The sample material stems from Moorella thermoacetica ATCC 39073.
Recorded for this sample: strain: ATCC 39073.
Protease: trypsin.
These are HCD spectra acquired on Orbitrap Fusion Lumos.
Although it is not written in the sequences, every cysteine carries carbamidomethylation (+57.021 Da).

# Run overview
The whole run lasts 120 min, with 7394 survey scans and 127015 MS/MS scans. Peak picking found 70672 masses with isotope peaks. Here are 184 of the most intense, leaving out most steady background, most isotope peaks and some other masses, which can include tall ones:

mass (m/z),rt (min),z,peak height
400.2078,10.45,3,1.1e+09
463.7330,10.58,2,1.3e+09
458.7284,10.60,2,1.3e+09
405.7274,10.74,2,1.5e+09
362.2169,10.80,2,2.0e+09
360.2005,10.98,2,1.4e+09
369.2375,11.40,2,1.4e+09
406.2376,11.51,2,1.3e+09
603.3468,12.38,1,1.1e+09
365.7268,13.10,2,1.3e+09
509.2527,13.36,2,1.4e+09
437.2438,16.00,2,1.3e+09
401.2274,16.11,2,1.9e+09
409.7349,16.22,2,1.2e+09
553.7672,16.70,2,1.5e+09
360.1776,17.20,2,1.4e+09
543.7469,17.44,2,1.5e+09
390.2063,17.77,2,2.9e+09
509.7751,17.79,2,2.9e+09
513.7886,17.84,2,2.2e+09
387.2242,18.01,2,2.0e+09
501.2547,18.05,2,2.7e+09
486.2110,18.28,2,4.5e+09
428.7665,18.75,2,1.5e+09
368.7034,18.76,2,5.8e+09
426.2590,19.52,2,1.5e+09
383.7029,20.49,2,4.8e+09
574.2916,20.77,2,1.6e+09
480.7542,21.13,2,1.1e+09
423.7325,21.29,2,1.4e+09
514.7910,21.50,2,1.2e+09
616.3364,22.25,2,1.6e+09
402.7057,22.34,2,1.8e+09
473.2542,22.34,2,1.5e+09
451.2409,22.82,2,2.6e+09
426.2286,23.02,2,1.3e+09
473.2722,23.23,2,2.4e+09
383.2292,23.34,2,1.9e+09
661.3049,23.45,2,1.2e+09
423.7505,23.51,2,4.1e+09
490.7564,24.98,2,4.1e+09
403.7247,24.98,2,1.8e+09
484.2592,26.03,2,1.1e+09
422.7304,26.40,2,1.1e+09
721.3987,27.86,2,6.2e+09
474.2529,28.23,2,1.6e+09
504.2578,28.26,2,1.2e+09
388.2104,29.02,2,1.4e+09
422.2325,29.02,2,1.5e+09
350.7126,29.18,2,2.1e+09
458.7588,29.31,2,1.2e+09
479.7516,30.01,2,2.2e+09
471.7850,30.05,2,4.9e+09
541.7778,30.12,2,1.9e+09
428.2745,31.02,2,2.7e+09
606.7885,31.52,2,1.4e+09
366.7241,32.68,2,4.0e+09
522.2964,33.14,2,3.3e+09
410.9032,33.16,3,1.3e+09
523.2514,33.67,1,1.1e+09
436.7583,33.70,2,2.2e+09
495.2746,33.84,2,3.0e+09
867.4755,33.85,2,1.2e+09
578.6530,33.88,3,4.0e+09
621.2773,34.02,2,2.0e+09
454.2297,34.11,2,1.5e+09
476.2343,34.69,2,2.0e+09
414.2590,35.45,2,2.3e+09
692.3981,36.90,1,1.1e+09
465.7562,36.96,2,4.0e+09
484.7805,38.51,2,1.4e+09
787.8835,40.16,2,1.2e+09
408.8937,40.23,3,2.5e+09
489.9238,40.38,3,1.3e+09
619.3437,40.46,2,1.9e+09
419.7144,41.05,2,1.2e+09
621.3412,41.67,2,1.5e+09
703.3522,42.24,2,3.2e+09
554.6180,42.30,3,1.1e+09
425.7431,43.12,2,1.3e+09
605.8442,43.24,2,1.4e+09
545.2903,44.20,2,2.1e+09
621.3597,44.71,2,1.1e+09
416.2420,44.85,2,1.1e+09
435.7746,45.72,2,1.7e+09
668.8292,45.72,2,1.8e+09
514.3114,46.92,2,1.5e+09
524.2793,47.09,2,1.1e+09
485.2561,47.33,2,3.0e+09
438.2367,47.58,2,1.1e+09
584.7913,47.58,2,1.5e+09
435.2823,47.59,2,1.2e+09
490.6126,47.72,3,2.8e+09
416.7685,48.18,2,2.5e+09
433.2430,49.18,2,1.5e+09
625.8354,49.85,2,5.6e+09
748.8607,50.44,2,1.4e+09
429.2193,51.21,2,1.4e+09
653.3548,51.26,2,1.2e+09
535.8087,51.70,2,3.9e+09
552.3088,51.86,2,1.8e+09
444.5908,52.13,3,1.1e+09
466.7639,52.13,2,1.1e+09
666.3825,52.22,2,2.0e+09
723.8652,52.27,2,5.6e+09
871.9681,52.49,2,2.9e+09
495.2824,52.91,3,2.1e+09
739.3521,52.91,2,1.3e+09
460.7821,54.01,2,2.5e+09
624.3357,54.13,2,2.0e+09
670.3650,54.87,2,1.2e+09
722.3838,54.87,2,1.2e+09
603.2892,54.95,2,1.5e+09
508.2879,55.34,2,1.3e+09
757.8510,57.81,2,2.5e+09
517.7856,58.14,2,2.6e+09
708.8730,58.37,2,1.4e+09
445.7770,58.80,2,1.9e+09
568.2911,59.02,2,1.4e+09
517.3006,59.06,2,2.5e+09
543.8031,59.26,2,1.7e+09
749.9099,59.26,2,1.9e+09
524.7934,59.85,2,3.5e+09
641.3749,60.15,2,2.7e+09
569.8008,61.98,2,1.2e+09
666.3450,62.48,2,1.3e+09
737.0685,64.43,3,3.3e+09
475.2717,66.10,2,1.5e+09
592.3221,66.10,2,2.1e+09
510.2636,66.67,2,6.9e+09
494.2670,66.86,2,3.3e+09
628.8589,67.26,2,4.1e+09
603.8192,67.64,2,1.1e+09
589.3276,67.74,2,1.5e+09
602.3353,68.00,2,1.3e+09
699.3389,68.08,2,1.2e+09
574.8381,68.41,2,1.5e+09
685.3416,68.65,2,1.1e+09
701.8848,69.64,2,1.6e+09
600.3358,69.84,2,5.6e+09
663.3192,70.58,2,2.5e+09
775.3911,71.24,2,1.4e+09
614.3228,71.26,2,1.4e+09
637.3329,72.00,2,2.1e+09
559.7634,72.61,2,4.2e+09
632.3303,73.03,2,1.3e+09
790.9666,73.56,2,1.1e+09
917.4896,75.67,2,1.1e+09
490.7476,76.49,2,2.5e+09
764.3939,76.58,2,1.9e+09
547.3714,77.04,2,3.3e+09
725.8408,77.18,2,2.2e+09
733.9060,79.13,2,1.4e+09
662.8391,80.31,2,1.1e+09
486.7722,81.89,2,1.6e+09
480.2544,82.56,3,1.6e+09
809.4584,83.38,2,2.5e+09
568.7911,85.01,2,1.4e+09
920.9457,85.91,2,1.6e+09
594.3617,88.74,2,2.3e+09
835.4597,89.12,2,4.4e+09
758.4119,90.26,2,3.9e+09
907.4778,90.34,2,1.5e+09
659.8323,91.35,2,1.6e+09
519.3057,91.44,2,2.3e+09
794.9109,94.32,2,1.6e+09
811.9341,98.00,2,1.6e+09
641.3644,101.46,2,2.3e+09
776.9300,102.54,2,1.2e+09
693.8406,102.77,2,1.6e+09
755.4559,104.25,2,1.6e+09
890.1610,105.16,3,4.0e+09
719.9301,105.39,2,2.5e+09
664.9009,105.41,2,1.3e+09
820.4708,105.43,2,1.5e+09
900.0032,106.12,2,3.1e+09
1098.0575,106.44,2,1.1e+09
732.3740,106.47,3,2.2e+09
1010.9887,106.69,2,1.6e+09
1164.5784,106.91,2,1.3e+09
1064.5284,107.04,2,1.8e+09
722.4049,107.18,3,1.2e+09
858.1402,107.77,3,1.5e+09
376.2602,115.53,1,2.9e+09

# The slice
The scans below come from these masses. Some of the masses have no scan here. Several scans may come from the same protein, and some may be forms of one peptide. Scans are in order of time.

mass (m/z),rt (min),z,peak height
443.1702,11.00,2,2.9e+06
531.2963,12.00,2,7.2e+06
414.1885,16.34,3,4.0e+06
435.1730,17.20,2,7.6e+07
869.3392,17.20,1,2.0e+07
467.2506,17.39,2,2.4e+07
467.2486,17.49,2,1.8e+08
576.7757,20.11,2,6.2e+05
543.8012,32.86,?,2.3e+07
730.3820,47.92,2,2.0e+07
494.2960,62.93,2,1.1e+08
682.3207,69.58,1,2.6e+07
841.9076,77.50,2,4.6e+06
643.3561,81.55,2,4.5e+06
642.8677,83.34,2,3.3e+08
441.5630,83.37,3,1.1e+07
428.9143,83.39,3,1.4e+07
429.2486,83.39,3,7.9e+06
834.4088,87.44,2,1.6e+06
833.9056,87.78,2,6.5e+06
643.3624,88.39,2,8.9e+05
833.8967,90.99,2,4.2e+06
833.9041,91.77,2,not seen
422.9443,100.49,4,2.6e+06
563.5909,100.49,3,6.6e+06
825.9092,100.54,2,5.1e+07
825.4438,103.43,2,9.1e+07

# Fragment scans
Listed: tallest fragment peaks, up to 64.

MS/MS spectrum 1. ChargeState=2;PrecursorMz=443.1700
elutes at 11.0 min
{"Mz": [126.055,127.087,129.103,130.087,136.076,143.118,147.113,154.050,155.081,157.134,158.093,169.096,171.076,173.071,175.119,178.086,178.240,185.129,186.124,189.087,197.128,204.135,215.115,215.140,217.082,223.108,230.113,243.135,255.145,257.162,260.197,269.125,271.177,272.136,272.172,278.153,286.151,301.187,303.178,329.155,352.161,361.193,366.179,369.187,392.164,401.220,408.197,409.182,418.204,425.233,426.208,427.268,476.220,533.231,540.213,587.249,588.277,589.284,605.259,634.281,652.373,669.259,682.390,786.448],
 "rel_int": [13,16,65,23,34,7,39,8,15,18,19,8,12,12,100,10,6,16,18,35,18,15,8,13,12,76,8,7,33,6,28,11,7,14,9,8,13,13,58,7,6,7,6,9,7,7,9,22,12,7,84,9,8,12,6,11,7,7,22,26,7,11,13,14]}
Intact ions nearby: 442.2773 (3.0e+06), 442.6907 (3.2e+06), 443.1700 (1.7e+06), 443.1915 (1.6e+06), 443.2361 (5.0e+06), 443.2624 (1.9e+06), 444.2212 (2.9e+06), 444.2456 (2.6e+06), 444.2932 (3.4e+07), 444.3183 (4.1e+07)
Peak assignments:
147.113	y1 +K
278.153	y2 +M
540.213	y4 +DM[Oxidation]
669.259	y5 +E
217.082	b2 +SE
129.103	y1-H2O
130.087	y1-NH3
361.193	y3-CH4SO
476.220	y4-CH4SO
605.259	y5-CH4SO
189.087	a2
Best match: SEEDM[Oxidation]MK 85%; SEEDMM[Oxidation]K 5%
The peaks do not settle the modification site.
Protein: DNA-directed RNA polymerase subunit alpha (rpoA, Q2RFS6)

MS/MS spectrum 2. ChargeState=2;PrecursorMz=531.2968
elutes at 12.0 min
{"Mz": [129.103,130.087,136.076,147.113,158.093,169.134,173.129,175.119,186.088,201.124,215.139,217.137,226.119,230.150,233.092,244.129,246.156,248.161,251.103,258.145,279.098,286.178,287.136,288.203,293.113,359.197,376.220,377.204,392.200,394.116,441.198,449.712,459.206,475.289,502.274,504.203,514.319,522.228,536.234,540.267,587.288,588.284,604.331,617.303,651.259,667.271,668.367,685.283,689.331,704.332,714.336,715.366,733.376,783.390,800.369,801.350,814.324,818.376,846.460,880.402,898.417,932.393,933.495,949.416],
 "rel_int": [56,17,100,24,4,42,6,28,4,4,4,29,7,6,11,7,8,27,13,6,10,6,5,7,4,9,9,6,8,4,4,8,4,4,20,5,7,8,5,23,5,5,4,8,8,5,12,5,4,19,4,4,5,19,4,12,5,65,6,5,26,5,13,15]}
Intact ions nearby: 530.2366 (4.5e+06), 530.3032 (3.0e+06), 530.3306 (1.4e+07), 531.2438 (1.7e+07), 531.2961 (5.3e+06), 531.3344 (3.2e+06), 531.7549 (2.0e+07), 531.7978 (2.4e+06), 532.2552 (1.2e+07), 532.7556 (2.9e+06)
Peak assignments:
147.113	y1 +K
376.220	y3 +TQ
475.289	y4 +V
604.331	y5 +E
733.376	y6 +E
846.460	y7 +L
933.495	y8 +S
129.103	y1-H2O
130.087	y1-NH3
258.145	y2-NH3
359.197	y3-NH3
715.366	y6-H2O
668.367	b6-H2O
Best match: KSLEEVTQK 90%
Protein: DNA-directed RNA polymerase subunit alpha (rpoA, Q2RFS6)
Looks chimeric with: YDDKYETK, charge 2, m/z 531.24; its peaks: y2 248.161, b2 279.098, y3 377.204, y4 540.267, b5 685.283, y6 783.390, b6 814.324, y7 898.417

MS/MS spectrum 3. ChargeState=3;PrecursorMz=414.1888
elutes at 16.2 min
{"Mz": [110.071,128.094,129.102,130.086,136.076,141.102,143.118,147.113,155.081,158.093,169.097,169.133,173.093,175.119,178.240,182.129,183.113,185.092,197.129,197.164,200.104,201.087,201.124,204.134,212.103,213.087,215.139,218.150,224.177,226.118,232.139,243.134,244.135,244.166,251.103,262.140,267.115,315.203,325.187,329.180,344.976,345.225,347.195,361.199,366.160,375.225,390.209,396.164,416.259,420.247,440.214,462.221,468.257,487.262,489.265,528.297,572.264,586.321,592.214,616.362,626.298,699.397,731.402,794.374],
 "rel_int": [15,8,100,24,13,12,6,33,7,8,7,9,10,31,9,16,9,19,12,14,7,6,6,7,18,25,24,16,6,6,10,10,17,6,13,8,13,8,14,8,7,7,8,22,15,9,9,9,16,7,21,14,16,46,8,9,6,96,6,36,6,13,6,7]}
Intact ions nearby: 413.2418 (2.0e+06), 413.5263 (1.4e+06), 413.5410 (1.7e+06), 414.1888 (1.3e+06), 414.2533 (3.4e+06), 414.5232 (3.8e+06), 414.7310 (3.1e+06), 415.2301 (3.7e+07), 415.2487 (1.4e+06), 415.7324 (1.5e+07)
Peak assignments: none
Best match: unidentified

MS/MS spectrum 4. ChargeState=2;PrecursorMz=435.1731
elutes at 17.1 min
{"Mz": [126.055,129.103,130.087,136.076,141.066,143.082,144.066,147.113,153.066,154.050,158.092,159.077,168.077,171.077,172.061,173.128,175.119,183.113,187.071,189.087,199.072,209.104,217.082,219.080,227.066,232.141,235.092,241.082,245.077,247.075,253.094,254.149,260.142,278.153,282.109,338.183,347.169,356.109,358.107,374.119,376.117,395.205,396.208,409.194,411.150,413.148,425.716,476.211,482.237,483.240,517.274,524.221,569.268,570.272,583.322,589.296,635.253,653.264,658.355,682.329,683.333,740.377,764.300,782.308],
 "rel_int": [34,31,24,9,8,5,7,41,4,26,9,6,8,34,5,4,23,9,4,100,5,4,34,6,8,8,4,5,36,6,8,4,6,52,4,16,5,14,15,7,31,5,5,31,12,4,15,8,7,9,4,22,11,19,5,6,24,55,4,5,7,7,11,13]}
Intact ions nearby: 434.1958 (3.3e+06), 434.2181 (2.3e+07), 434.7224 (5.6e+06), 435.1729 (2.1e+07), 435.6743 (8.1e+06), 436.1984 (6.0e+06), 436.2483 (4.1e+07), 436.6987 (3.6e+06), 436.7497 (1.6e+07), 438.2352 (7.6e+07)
Compared with scan 1, the neutral mass is about 15.99 Da lighter. Shared peaks include that scan's b2, y1 and y2. Shifted by that mass: that scan's y4 to 524.221, y5 to 653.264.
Peak assignments:
147.113	y1 +K
278.153	y2 +M
409.194	y3 +M
524.221	y4 +D
653.264	y5 +E
782.308	y6 +E
217.082	b2 +SE
129.103	y1-H2O
130.087	y1-NH3
260.142	y2-H2O
635.253	y5-H2O
764.300	y6-H2O
199.072	b2-H2O
189.087	a2
219.080	int(DM-CO)
227.066	int(ED-H2O)
245.077	int(ED)
247.075	int(DM)
356.109	int(EED-H2O)
358.107	int(EDM-H2O)
374.119	int(EED)
376.117	int(EDM)
Best match: SEEDMMK 99%
Protein: DNA-directed RNA polymerase subunit alpha (rpoA, Q2RFS6)

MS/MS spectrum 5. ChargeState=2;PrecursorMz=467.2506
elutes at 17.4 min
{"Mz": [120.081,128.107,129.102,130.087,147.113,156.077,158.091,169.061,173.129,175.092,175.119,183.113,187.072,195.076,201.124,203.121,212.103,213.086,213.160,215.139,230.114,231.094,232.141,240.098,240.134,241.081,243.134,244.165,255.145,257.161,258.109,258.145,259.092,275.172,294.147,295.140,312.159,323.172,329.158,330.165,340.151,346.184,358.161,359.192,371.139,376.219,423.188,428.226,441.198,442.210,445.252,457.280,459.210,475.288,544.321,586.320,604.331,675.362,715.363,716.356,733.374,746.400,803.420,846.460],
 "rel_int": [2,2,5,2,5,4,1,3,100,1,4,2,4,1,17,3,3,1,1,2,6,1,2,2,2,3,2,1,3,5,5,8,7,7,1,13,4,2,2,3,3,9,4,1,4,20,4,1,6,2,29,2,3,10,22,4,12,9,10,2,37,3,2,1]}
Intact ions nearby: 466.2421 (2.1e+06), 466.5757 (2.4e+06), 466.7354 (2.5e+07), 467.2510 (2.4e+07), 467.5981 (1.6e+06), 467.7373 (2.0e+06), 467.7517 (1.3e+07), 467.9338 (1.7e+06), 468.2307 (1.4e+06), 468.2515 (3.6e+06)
Relative to scan 2, the neutral mass is about 128.09 Da lighter. The peaks in common include that scan's y1, y3, y4, y5, y6 and y7.
Peak assignments:
147.113	y1 +K
275.172	y2 +Q
376.219	y3 +T
475.288	y4 +V
604.331	y5 +E
733.374	y6 +E
846.460	y7 +L
201.124	b2 +SL
330.165	b3 +E
459.210	b4 +E
129.102	y1-H2O
130.087	y1-NH3
257.161	y2-H2O
258.145	y2-NH3
359.192	y3-NH3
457.280	y4-H2O
586.320	y5-H2O
715.363	y6-H2O
183.113	b2-H2O
312.159	b3-H2O
441.198	b4-H2O
173.129	a2
212.103	int(TQ-H2O)
215.139	int(LE-CO)
230.114	int(TQ)
241.081	int(EE-H2O)
243.134	int(LE)
259.092	int(EE)
340.151	int(EEV-H2O)
358.161	int(EEV)
Best match: SLEEVTQK 99%
Protein: DNA-directed RNA polymerase subunit alpha (rpoA, Q2RFS6)
Looks chimeric with: EGAMVVNGR, charge 2, m/z 466.74; its peaks: y1 175.119, b2 187.072, y2 232.141, b3 258.109, y3 346.184, y4 445.252, y5 544.321, y6 675.362, y7 746.400, y8 803.420

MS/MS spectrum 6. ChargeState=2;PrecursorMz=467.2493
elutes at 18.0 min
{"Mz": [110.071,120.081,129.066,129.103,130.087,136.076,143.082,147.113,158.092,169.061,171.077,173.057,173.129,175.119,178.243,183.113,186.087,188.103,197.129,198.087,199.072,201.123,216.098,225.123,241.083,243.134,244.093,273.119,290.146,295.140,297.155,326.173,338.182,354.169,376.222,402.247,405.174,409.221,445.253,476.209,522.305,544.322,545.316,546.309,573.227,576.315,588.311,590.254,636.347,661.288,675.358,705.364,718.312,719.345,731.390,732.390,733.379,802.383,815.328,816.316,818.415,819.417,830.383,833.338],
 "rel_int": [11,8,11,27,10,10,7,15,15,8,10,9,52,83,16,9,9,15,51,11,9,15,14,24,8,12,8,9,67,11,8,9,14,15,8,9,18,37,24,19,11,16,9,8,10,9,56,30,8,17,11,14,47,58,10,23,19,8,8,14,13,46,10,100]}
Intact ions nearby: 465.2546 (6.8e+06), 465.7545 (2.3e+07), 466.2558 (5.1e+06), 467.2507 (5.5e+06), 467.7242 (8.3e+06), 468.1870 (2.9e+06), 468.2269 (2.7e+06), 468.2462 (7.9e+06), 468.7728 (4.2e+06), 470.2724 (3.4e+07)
Same precursor as scan 5. The peaks in common include scan 5's b2, y1, y3 and y6.
Peak assignments:
147.113	y1 +K
376.222	y3 +TQ
733.379	y6 +EEV
201.123	b2 +SL
129.103	y1-H2O
130.087	y1-NH3
183.113	b2-H2O
173.129	a2
Best match: SLEEVTQK 80%
Protein: DNA-directed RNA polymerase subunit alpha (rpoA, Q2RFS6), if the peptide is right

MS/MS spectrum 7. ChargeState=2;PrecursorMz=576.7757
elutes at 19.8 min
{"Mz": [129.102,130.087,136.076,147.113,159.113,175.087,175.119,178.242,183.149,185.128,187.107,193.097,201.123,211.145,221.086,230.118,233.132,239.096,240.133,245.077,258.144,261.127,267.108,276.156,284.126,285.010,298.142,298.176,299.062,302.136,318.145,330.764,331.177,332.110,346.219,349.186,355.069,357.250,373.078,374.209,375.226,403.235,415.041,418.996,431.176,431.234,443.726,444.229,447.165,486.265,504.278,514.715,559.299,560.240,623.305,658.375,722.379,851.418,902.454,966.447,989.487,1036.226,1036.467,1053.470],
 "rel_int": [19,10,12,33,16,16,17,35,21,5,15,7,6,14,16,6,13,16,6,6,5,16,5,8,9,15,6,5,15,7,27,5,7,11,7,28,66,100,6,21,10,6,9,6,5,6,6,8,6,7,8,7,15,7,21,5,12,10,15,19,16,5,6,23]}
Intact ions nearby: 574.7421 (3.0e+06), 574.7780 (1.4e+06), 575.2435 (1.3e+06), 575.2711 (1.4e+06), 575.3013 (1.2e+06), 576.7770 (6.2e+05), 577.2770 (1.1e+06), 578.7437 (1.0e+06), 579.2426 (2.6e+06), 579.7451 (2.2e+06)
Peak assignments:
147.113	y1 +K
276.156	y2 +E
375.226	y3 +V
623.305	y5 +TM[Oxidation]
722.379	y6 +V
851.418	y7 +E
966.447	y8 +D
1053.470	y9 +S
187.107	b2 +VS
302.136	b3 +D
431.176	b4 +E
129.102	y1-H2O
130.087	y1-NH3
258.144	y2-H2O
658.375	y6-CH4SO
1036.467	y9-NH3
284.126	b3-H2O
159.113	a2
332.110	int(SDE)
Best match: VSDEVTM[Oxidation]VEK 99%
Protein: DNA-directed RNA polymerase subunit alpha (rpoA, Q2RFS6)

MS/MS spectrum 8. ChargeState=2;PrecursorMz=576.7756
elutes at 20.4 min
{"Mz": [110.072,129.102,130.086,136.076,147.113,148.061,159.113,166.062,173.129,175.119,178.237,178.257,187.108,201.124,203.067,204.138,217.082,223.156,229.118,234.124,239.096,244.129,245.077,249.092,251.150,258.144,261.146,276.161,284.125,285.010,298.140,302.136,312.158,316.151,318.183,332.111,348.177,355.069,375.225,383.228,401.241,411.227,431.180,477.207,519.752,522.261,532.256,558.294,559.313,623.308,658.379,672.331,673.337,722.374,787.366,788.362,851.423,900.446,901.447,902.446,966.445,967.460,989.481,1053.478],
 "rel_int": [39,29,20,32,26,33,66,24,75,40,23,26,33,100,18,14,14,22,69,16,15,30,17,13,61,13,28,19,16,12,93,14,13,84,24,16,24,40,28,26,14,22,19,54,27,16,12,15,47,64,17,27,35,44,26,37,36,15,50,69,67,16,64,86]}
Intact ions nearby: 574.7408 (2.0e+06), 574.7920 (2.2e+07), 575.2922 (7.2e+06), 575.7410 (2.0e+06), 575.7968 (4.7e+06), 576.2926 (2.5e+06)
The same precursor as scan 7. The peaks in common include that scan's b4, y1, y3, y5, y6, y7, y8 and y9.
Peak assignments:
147.113	y1 +K
375.225	y3 +VE
522.261	y4 +M[Oxidation]
623.308	y5 +T
312.158	y5(2+)
722.374	y6 +V
851.423	y7 +E
966.445	y8 +D
1053.478	y9 +S
187.108	b2 +VS
302.136	b3 +D
431.180	b4 +E
129.102	y1-H2O
130.086	y1-NH3
258.144	y2-H2O
559.313	y5-CH4SO
658.379	y6-CH4SO
902.446	y8-CH4SO
989.481	y9-CH4SO
284.125	b3-H2O
159.113	a2
332.111	int(SDE)
Best match: VSDEVTM[Oxidation]VEK 99%
Protein: DNA-directed RNA polymerase subunit alpha (rpoA, Q2RFS6)

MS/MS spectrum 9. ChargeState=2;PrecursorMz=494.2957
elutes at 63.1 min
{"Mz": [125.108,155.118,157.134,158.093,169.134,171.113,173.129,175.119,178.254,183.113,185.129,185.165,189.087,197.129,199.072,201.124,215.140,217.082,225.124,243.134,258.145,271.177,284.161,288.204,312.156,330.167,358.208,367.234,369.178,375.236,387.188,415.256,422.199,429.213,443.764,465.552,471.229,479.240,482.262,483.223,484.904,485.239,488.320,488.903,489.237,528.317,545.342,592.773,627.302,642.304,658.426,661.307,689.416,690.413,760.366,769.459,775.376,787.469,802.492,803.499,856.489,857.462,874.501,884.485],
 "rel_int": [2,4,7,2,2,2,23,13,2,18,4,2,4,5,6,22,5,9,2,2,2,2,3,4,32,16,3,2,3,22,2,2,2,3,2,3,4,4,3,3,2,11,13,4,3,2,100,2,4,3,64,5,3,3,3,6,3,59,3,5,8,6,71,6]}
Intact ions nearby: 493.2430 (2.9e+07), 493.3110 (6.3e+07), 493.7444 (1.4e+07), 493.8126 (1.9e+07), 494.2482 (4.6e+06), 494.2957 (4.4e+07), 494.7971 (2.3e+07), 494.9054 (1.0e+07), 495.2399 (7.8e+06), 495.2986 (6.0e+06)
Peak assignments:
175.119	y1 +R
288.204	y2 +L
375.236	y3 +S
488.320	y4 +L
545.342	y5 +G
658.426	y6 +L
787.469	y7 +E
874.501	y8 +S
201.124	b2 +LS
330.167	b3 +E
158.093	y1-NH3
271.177	y2-NH3
358.208	y3-NH3
528.317	y5-NH3
769.459	y7-H2O
856.489	y8-H2O
183.113	b2-H2O
312.156	b3-H2O
482.262	b5-H2O
173.129	a2
171.113	int(LG)
189.087	int(SE-CO)
199.072	int(SE-H2O)
215.140	int(EL-CO)
217.082	int(SE)
225.124	int(EL-H2O)
243.134	int(EL)
258.145	int(GLS)
387.188	int(SELG)
Best match: LSELGLSLR 99%
Protein: DNA-directed RNA polymerase subunit alpha (rpoA, Q2RFS6)

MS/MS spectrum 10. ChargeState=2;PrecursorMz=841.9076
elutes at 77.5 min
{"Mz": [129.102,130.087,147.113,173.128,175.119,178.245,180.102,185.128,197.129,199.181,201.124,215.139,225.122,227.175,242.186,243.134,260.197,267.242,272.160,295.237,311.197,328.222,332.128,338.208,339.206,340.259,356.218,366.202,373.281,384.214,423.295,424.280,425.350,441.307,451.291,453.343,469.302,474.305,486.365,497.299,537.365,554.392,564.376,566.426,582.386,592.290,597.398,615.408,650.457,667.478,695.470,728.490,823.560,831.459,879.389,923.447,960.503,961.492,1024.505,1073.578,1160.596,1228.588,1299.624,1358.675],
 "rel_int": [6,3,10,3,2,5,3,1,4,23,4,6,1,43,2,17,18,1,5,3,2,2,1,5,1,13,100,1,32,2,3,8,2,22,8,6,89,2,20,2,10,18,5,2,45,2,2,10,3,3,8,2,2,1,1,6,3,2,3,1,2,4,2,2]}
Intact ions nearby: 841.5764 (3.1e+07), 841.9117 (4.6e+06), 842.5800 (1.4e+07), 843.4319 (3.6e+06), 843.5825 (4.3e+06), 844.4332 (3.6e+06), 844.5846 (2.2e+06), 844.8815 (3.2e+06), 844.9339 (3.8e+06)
Peak assignments:
175.119	y1 +R
474.305	y4 +LSV
831.459	y7 +ELD
960.503	y8 +E
1073.578	y9 +I
1358.675	y12-CH4SO
197.129	b2-CH4SO
Best match: LM[Oxidation]DM[Oxidation]SIEELDLSVR 90%
Protein: DNA-directed RNA polymerase subunit alpha (rpoA, Q2RFS6)

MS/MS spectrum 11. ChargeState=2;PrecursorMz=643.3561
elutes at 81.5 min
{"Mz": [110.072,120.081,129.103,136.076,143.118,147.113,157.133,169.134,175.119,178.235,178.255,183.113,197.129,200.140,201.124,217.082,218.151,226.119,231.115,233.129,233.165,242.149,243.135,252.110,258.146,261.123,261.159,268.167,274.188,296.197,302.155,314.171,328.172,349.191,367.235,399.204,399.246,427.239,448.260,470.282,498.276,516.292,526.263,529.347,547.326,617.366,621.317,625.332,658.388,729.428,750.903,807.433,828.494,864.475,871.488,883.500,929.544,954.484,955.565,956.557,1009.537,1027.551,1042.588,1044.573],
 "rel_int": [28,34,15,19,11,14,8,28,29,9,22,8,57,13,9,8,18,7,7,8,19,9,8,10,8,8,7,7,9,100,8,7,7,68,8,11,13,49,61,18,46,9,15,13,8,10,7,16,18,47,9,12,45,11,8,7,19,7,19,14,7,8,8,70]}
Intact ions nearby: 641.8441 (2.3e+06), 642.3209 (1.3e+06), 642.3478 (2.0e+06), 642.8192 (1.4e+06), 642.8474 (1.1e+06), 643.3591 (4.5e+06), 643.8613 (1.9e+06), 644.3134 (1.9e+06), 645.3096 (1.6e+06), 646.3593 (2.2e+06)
Peak assignments:
175.119	y1 +R
529.347	y4 +LLQ
658.388	y5 +E
729.428	y6 +A
828.494	y7 +V
929.544	y8 +T
1044.573	y9 +N[Deamidated]
242.149	b3 +AGI
1027.551	y9-NH3
314.171	int(AEL)
Best match: AGIN[Deamidated]TVAELLQR 99%
Protein: DNA-directed RNA polymerase subunit alpha (rpoA, Q2RFS6)

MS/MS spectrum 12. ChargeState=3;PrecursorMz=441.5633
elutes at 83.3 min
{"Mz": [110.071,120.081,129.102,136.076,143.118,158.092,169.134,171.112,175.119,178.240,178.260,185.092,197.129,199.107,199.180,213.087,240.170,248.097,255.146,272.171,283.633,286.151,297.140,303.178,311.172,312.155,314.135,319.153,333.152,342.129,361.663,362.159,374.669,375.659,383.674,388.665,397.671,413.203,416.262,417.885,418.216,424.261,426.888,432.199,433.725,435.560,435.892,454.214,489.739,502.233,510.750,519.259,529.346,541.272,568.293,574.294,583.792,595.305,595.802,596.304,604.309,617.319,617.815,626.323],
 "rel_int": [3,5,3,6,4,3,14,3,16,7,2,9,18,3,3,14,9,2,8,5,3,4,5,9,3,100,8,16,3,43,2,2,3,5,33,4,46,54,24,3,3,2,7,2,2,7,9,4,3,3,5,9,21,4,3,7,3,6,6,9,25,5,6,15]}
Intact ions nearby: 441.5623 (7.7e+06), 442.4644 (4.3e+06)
Peak assignments:
175.119	y1 +R
303.178	y2 +Q
416.262	y3 +L
529.346	y4 +L
433.725	y7(2+) +VAE[Cation:Ca]
541.272	y9(2+) +NT
626.323	y11(2+) +GI
417.885	y11(3+)
158.092	y1-NH3
286.151	y2-NH3
617.319	y11-H2O(2+)
617.815	y11-NH3(2+)
435.560	parent-H2O(3+)
435.892	parent-NH3(3+)
418.216	y11(3+) isotope
Best match: AGINTVAELLQR, carrying a calcium ion in place of two protons (+37.947 Da) at an undetermined site 90%
Protein: DNA-directed RNA polymerase subunit alpha (rpoA, Q2RFS6)

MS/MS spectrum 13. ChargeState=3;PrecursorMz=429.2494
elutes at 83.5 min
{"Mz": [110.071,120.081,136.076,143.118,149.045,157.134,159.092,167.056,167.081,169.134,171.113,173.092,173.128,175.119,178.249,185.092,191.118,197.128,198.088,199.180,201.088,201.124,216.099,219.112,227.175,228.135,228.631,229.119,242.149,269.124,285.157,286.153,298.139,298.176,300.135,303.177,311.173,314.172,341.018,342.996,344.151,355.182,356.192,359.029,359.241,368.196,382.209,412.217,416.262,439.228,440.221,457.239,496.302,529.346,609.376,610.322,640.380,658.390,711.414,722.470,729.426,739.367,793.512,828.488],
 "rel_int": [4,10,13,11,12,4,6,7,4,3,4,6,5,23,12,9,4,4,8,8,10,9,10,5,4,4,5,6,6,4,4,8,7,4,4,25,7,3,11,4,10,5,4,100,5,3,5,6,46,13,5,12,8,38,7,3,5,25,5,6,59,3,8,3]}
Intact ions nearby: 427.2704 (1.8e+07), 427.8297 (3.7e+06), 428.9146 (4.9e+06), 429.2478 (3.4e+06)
Peak assignments:
175.119	y1 +R
303.177	y2 +Q
416.262	y3 +L
529.346	y4 +L
658.390	y5 +E
729.426	y6 +A
828.488	y7 +V
242.149	b3 +AGI
356.192	b4 +N
457.239	b5 +T
286.153	y2-NH3
640.380	y5-H2O
711.414	y6-H2O
439.228	b5-H2O
610.322	b7-NH3
739.367	b8-NH3
143.118	int(GI-CO)
171.113	int(GI)
173.092	int(AE-CO)
173.128	int(TV-CO)
198.088	int(NT-H2O)
199.180	int(LL-CO)
201.088	int(AE)
201.124	int(TV)
216.099	int(NT)
227.175	int(LL)
228.135	int(IN)
285.157	int(GIN)
314.172	int(AEL)
Best match: AGINTVAELLQR picked at isotope +1 99%
Protein: DNA-directed RNA polymerase subunit alpha (rpoA, Q2RFS6)

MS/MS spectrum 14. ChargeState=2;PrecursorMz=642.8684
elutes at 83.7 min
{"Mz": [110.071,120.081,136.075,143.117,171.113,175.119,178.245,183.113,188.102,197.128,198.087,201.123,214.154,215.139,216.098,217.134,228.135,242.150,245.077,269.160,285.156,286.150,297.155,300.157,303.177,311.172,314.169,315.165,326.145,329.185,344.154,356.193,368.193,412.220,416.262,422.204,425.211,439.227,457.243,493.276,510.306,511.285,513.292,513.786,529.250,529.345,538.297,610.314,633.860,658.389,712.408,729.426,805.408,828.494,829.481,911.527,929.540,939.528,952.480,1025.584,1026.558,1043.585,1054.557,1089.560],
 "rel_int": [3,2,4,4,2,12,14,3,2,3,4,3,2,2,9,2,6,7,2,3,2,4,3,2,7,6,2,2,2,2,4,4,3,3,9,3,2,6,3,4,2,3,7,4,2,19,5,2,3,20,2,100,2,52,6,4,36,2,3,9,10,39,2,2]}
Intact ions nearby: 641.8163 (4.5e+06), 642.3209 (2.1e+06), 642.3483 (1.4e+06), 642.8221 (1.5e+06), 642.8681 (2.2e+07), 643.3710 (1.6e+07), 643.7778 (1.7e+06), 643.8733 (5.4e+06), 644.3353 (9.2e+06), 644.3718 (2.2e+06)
Relative to scan 11, this peptide measures about 0.98 Da lighter. The peaks in common include that scan's b3, y1, y4, y5, y6, y7 and y8. Moved by the same mass: scan 11's y9 to 1043.585.
Peak assignments:
175.119	y1 +R
303.177	y2 +Q
416.262	y3 +L
529.345	y4 +L
658.389	y5 +E
729.426	y6 +A
828.494	y7 +V
929.540	y8 +T
1043.585	y9 +N
242.150	b3 +AGI
356.193	b4 +N
457.243	b5 +T
286.150	y2-NH3
911.527	y8-H2O
1026.558	y9-NH3
513.292	y9-H2O(2+)
513.786	y9-NH3(2+)
439.227	b5-H2O
538.297	b6-H2O
610.314	b7-NH3
214.154	a3
633.860	parent-H2O(2+)
143.117	int(GI-CO)
171.113	int(GI)
183.113	int(TV-H2O)
188.102	int(NT-CO)
198.087	int(NT-H2O)
201.123	int(TV)
216.098	int(NT)
228.135	int(IN)
285.156	int(GIN)
297.155	int(NTV-H2O)
300.157	int(VAE)
314.169	int(AEL)
315.165	int(NTV)
Best match: AGINTVAELLQR 99%
Protein: DNA-directed RNA polymerase subunit alpha (rpoA, Q2RFS6)

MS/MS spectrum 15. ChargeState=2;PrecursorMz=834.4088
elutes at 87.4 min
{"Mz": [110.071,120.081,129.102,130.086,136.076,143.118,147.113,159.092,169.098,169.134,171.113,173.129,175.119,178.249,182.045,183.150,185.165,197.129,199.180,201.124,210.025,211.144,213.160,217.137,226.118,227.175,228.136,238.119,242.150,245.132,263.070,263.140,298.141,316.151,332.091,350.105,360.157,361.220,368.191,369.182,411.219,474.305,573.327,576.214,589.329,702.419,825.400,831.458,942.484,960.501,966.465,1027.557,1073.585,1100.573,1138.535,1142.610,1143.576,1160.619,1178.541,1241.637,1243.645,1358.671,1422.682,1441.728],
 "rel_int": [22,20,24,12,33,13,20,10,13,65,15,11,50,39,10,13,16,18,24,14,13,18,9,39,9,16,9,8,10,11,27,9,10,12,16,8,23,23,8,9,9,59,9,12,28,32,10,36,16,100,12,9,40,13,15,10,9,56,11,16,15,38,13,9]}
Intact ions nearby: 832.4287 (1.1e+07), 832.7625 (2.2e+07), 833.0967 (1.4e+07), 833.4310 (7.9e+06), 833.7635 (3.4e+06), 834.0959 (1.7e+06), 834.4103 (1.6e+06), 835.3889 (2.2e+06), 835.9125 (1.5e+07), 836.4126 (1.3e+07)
Peak assignments:
175.119	y1 +R
361.220	y3 +SV
474.305	y4 +L
589.329	y5 +D
702.419	y6 +L
831.458	y7 +E
960.501	y8 +E
1073.585	y9 +I
1160.619	y10 +S
1422.682	y12 +DM[Oxidation]
245.132	b2 +LM
360.157	b3 +D
942.484	y8-H2O
1142.610	y10-H2O
576.214	b5-H2O
217.137	a2
825.400	parent-NH3(2+)
173.129	int(SI-CO)
201.124	int(SI)
263.070	int(DM[Oxidation])
298.141	int(DLS-H2O)
316.151	int(DLS)
332.091	int(DM[Oxidation]S-H2O)
350.105	int(DM[Oxidation]S)
Best match: LMDM[Oxidation]SIEELDLSVR picked at isotope +1 99%
Protein: DNA-directed RNA polymerase subunit alpha (rpoA, Q2RFS6)

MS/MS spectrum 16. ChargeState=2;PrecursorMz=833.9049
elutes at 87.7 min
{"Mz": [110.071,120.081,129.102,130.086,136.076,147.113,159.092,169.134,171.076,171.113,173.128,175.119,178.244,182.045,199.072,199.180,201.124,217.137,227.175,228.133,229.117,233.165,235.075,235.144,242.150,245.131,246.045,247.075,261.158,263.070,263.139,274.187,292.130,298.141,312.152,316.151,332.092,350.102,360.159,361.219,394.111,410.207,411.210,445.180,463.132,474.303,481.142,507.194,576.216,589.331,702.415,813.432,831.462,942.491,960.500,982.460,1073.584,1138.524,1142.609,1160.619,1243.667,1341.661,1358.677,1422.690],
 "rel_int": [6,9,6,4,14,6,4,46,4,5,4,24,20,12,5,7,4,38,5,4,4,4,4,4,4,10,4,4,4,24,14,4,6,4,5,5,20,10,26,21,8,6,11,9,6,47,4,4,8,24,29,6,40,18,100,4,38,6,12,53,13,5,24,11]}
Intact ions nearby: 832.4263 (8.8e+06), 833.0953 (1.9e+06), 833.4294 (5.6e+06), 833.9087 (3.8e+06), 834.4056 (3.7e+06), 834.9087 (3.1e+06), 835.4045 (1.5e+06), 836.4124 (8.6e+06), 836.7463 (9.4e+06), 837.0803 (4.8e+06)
Against scan 10, this peptide measures about 16.01 Da lighter. Shared peaks include scan 10's y1, y4, y7, y8 and y9.
Peak assignments:
175.119	y1 +R
274.187	y2 +V
361.219	y3 +S
474.303	y4 +L
589.331	y5 +D
702.415	y6 +L
831.462	y7 +E
960.500	y8 +E
1073.584	y9 +I
1160.619	y10 +S
1422.690	y12 +DM[Oxidation]
245.131	b2 +LM
360.159	b3 +D
507.194	b4 +M[Oxidation]
942.491	y8-H2O
1142.609	y10-H2O
1358.677	y12-CH4SO
576.216	b5-H2O
217.137	a2
173.128	int(SI-CO)
201.124	int(SI)
229.117	int(LD)
235.075	int(M[Oxidation]S)
247.075	int(MD)
263.070	int(DM[Oxidation])
298.141	int(DLS-H2O)
316.151	int(DLS)
332.092	int(DM[Oxidation]S-H2O)
350.102	int(DM[Oxidation]S)
394.111	int(MDM[Oxidation])
481.142	int(MDM[Oxidation]S)
Best match: LMDM[Oxidation]SIEELDLSVR 99%
Protein: DNA-directed RNA polymerase subunit alpha (rpoA, Q2RFS6)

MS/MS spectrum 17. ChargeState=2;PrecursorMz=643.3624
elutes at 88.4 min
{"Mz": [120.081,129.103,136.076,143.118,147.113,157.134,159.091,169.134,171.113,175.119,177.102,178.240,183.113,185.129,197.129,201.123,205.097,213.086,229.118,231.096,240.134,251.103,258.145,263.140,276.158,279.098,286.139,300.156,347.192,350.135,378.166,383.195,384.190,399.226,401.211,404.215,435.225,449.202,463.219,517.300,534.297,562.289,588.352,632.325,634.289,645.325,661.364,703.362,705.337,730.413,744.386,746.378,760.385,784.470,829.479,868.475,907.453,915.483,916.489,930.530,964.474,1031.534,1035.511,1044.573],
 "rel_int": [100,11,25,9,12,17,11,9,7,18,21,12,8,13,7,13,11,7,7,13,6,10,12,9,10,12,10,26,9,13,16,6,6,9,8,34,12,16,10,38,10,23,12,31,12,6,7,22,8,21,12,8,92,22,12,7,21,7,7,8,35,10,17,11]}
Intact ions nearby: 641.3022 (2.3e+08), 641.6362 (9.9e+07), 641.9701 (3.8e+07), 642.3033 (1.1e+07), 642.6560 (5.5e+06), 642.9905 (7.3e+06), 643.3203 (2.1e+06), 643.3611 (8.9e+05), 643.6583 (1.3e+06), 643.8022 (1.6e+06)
Against scan 14, this peptide measures about 0.99 Da heavier. Shared peaks include scan 14's y1. Shifted by that mass: that scan's y6 to 730.413, y7 to 829.479, y8 to 930.530, y9 to 1044.573.
Peak assignments:
175.119	y1 +R
730.413	y6
829.479	y7 +V
930.530	y8 +T
1044.573	y9 +N
Best match: AGINTVAELLQ[Deamidated]R 75%
Protein: DNA-directed RNA polymerase subunit alpha (rpoA, Q2RFS6), if the peptide is right

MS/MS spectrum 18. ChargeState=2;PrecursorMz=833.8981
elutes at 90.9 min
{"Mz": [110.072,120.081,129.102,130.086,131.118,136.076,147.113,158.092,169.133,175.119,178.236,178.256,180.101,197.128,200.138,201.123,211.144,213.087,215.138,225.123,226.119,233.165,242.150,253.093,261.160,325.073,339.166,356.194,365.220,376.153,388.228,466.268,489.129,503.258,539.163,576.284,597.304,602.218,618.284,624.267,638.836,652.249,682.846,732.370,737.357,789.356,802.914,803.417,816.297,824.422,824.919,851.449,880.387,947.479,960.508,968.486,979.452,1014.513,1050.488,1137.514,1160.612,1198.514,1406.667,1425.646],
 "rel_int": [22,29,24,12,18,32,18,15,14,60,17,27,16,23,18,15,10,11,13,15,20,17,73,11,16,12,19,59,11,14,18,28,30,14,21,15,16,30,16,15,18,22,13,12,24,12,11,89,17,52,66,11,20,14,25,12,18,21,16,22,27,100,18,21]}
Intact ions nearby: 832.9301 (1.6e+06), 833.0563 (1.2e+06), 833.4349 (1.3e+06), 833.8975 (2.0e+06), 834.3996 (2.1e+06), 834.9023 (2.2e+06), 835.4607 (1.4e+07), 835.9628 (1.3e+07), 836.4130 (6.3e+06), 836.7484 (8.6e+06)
Same precursor as scan 16, but 3 min later. A modification may sit on another residue here, which would move the fragments between the two sites. Recurring here: that scan's y1, y8 and y10.
Peak assignments:
175.119	y1 +R
960.508	y8
1160.612	y10 +SI
1406.667	y12 +DM
376.153	b3 +LM[Oxidation]D
158.092	y1-NH3
197.128	b2-CH4SO
Best match: LM[Oxidation]DMSIEELDLSVR 85%
Protein: DNA-directed RNA polymerase subunit alpha (rpoA, Q2RFS6)

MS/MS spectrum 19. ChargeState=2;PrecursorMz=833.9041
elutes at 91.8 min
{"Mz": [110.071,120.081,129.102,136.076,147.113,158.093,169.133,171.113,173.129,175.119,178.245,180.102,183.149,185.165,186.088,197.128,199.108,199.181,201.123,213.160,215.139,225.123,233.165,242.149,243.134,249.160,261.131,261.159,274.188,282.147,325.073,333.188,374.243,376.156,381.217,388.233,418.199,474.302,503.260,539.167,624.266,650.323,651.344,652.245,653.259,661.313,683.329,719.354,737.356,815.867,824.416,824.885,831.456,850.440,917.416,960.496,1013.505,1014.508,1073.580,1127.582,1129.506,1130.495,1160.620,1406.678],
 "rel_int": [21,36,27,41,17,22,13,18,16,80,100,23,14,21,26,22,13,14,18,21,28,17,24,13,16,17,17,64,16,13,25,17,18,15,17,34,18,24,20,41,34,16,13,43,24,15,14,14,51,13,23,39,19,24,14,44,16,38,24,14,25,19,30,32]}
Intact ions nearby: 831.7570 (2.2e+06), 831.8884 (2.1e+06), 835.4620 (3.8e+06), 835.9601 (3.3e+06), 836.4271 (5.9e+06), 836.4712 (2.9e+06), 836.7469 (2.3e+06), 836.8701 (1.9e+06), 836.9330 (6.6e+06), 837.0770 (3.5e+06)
Same precursor as scan 16, but 4 min later. A modification may sit on another residue here, which would move the fragments between the two sites. Recurring here: that scan's y1, y2, y4, y7, y8, y9 and y10.
Peak assignments:
175.119	y1 +R
274.188	y2 +V
474.302	y4 +LS
831.456	y7 +ELD
960.496	y8 +E
1073.580	y9 +I
1160.620	y10 +S
1406.678	y12 +DM
261.131	b2 +LM[Oxidation]
376.156	b3 +D
158.093	y1-NH3
197.128	b2-CH4SO
1129.506	b10-CH4SO
824.885	parent-H2O(2+)
Best match: LM[Oxidation]DMSIEELDLSVR 99%
Protein: DNA-directed RNA polymerase subunit alpha (rpoA, Q2RFS6)

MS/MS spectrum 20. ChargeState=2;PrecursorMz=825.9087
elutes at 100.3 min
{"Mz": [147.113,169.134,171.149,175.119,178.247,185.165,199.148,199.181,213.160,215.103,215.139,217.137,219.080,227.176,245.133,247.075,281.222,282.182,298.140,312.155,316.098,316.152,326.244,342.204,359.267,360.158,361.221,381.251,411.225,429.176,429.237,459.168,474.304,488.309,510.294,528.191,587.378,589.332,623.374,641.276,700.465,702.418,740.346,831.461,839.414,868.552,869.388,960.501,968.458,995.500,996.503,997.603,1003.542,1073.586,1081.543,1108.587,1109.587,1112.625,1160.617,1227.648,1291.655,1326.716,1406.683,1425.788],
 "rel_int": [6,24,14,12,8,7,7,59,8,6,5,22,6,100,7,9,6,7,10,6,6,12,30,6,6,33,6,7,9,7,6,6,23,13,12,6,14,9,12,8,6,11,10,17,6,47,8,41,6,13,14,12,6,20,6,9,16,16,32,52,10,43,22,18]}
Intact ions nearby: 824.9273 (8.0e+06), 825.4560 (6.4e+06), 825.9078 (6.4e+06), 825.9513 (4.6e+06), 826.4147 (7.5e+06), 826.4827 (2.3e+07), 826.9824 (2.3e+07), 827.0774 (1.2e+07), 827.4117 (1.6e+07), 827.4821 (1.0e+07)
Relative to scan 18, the neutral mass is about 15.98 Da lighter. The peaks in common include that scan's y1, y8, y10 and y12.
Peak assignments:
175.119	y1 +R
361.221	y3 +SV
474.304	y4 +L
589.332	y5 +D
702.418	y6 +L
831.461	y7 +E
960.501	y8 +E
1073.586	y9 +I
1160.617	y10 +S
1291.655	y11 +M
1406.683	y12 +D
245.133	b2 +LM
360.158	b3 +D
217.137	a2
298.140	int(DLS-H2O)
316.152	int(DLS)
342.204	int(LDL)
429.237	int(LDLS)
Best match: LMDMSIEELDLSVR 99%
Protein: DNA-directed RNA polymerase subunit alpha (rpoA, Q2RFS6)
Looks chimeric with: ILVVDDEPAIVELVK, charge 2, m/z 826.49; its peaks: y1 147.113, b2 227.176, b3 326.244, y3 359.267, y4 488.309, y5 587.378, y6 700.465, y8 868.552, y10 1112.625, y11 1227.648, y12 1326.716, y13 1425.788

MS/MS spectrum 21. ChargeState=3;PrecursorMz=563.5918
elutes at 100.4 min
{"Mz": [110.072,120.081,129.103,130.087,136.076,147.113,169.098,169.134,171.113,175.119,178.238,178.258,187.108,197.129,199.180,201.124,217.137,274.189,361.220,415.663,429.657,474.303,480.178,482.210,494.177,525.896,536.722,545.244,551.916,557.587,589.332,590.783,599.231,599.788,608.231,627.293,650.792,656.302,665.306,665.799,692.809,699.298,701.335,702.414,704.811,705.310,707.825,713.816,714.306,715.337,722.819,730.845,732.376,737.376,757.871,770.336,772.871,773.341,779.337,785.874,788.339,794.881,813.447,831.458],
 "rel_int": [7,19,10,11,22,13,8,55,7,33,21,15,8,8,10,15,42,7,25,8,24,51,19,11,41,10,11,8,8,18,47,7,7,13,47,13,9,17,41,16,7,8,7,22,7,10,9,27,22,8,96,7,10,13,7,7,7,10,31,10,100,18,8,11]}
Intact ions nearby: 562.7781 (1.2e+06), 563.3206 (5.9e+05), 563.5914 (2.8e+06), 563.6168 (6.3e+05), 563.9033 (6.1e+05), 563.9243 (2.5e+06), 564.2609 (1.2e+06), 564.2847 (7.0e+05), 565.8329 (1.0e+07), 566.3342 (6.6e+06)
Relative to scan 20, the neutral mass is about 37.95 Da heavier. Recurring here: that scan's y1, y3, y4, y5, y6 and y7.
Peak assignments:
175.119	y1 +R
274.189	y2 +V
361.220	y3 +S
474.303	y4 +L
589.332	y5 +D
702.414	y6 +L
831.458	y7 +E
599.788	y10(2+) +SIE[Cation:Ca]
665.306	y11(2+) +M
722.819	y12(2+) +D
788.339	y13(2+) +M
525.896	y13(3+)
813.447	y7-H2O
590.783	y10-H2O(2+)
656.302	y11-H2O(2+)
713.816	y12-H2O(2+)
714.306	y12-NH3(2+)
779.337	y13-H2O(2+)
217.137	a2
557.587	parent-H2O(3+)
169.098	int(SV-H2O)
187.108	int(SV)
201.124	int(SI)
Best match: LMDMSIEELDLSVR and a calcium ion in place of two protons (+37.947 Da), position not fixed by the fragments 90%
Protein: DNA-directed RNA polymerase subunit alpha (rpoA, Q2RFS6)

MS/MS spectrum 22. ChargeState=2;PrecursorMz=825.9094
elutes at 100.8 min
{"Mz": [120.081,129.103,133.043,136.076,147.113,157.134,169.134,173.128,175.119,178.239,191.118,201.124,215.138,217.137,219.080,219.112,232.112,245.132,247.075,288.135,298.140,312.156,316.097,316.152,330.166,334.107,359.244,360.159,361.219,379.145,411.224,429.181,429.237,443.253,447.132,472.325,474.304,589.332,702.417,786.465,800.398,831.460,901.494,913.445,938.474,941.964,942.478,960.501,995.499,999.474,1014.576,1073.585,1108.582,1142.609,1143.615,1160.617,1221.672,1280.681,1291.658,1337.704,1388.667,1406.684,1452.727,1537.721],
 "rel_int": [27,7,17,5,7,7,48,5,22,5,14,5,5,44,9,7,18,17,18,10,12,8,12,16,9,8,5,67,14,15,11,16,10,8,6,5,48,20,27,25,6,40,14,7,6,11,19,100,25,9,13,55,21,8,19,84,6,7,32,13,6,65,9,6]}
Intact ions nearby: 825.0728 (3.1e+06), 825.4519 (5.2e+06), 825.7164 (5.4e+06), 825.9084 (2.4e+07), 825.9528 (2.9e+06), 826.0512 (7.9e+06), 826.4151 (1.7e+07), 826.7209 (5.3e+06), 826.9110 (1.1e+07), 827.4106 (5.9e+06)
The same precursor as scan 20. Recurring here: scan 20's y5, y6, y7, y8, y9, y10, y11 and y12.
Peak assignments:
175.119	y1 +R
361.219	y3 +SV
474.304	y4 +L
589.332	y5 +D
702.417	y6 +L
831.460	y7 +E
960.501	y8 +E
1073.585	y9 +I
1160.617	y10 +S
1291.658	y11 +M
1406.684	y12 +D
1537.721	y13 +M
245.132	b2 +LM
360.159	b3 +D
1142.609	y10-H2O
1388.667	y12-H2O
217.137	a2
173.128	int(SI-CO)
201.124	int(SI)
219.080	int(MS)
247.075	int(MD)
298.140	int(DLS-H2O)
312.156	int(SIE-H2O)
316.097	int(DMS-H2O)
316.152	int(DLS)
330.166	int(SIE)
334.107	int(DMS)
429.237	int(LDLS)
Best match: LMDMSIEELDLSVR 99%
Protein: DNA-directed RNA polymerase subunit alpha (rpoA, Q2RFS6)
Looks chimeric with: FACVDGPEFDGHEIDWQLALR, charge 3, m/z 825.72; its peaks: b2 219.112, b3 379.145, y4 472.325, y6 786.465, y7 901.494, y8 1014.576, y9 1143.615, y10 1280.681, y11 1337.704, y12 1452.727

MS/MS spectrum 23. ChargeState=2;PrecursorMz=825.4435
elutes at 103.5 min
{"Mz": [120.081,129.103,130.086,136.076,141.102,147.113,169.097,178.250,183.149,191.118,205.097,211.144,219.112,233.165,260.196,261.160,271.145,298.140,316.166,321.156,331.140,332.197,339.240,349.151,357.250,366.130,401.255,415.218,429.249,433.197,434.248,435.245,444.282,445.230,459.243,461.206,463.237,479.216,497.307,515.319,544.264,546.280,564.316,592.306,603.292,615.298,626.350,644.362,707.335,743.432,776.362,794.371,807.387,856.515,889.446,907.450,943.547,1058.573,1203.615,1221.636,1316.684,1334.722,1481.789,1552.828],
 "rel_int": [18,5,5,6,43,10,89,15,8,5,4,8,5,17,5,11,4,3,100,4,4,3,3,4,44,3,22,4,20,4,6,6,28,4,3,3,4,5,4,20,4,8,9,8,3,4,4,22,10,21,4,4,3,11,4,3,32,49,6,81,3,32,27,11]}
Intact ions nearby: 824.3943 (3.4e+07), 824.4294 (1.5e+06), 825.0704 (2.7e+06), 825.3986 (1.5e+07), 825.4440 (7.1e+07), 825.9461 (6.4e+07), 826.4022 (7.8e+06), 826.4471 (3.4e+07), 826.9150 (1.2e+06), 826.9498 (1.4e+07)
Peak assignments: none
Best match: no confident match

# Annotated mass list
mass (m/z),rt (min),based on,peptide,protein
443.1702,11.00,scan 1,SEEDM[Oxidation]MK (site uncertain),rpoA
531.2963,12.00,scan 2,KSLEEVTQK,rpoA
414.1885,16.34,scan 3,unlabelled,-
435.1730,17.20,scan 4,SEEDMMK,rpoA
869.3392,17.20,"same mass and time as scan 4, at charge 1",SEEDMMK,rpoA
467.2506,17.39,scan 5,SLEEVTQK,rpoA
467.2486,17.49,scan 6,SLEEVTQK (uncertain),"rpoA, if the peptide is right"
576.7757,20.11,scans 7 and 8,VSDEVTM[Oxidation]VEK,rpoA
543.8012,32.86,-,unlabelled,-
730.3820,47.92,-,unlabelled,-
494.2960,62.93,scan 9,LSELGLSLR,rpoA
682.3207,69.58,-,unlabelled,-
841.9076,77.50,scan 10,LM[Oxidation]DM[Oxidation]SIEELDLSVR,rpoA
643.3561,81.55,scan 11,AGIN[Deamidated]TVAELLQR,rpoA
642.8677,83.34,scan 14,AGINTVAELLQR,rpoA
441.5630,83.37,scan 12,AGINTVAELLQR with a calcium ion in place of two protons (+37.947 Da); the site is not settled,rpoA
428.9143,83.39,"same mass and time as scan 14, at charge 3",AGINTVAELLQR,rpoA
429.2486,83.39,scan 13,AGINTVAELLQR picked at isotope +1,rpoA
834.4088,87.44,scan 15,LMDM[Oxidation]SIEELDLSVR picked at isotope +1,rpoA
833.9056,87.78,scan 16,LMDM[Oxidation]SIEELDLSVR,rpoA
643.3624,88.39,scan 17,AGINTVAELLQ[Deamidated]R (uncertain),"rpoA, if the peptide is right"
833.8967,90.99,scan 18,LM[Oxidation]DMSIEELDLSVR,rpoA
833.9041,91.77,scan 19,LM[Oxidation]DMSIEELDLSVR,rpoA
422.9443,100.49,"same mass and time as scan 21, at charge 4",LMDMSIEELDLSVR with a calcium ion in place of two protons (+37.947 Da) (unlocalised),rpoA
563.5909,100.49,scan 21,LMDMSIEELDLSVR with a calcium ion in place of two protons (+37.947 Da) (unlocalised),rpoA
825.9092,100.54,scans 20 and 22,LMDMSIEELDLSVR,rpoA
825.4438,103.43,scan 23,unlabelled,-

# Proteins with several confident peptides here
- Scans 1, 2, 4, 5, 7, 8, 9, 10, 11, 12, 13, 14, 15, 16, 18, 19, 20, 21 and 22: 7 peptides of DNA-directed RNA polymerase subunit alpha (rpoA, Q2RFS6). These scans cover residues 229-238, 246-259, 267-285 and 292-309 of its 313 residues. Scans 6 and 17 may belong here too.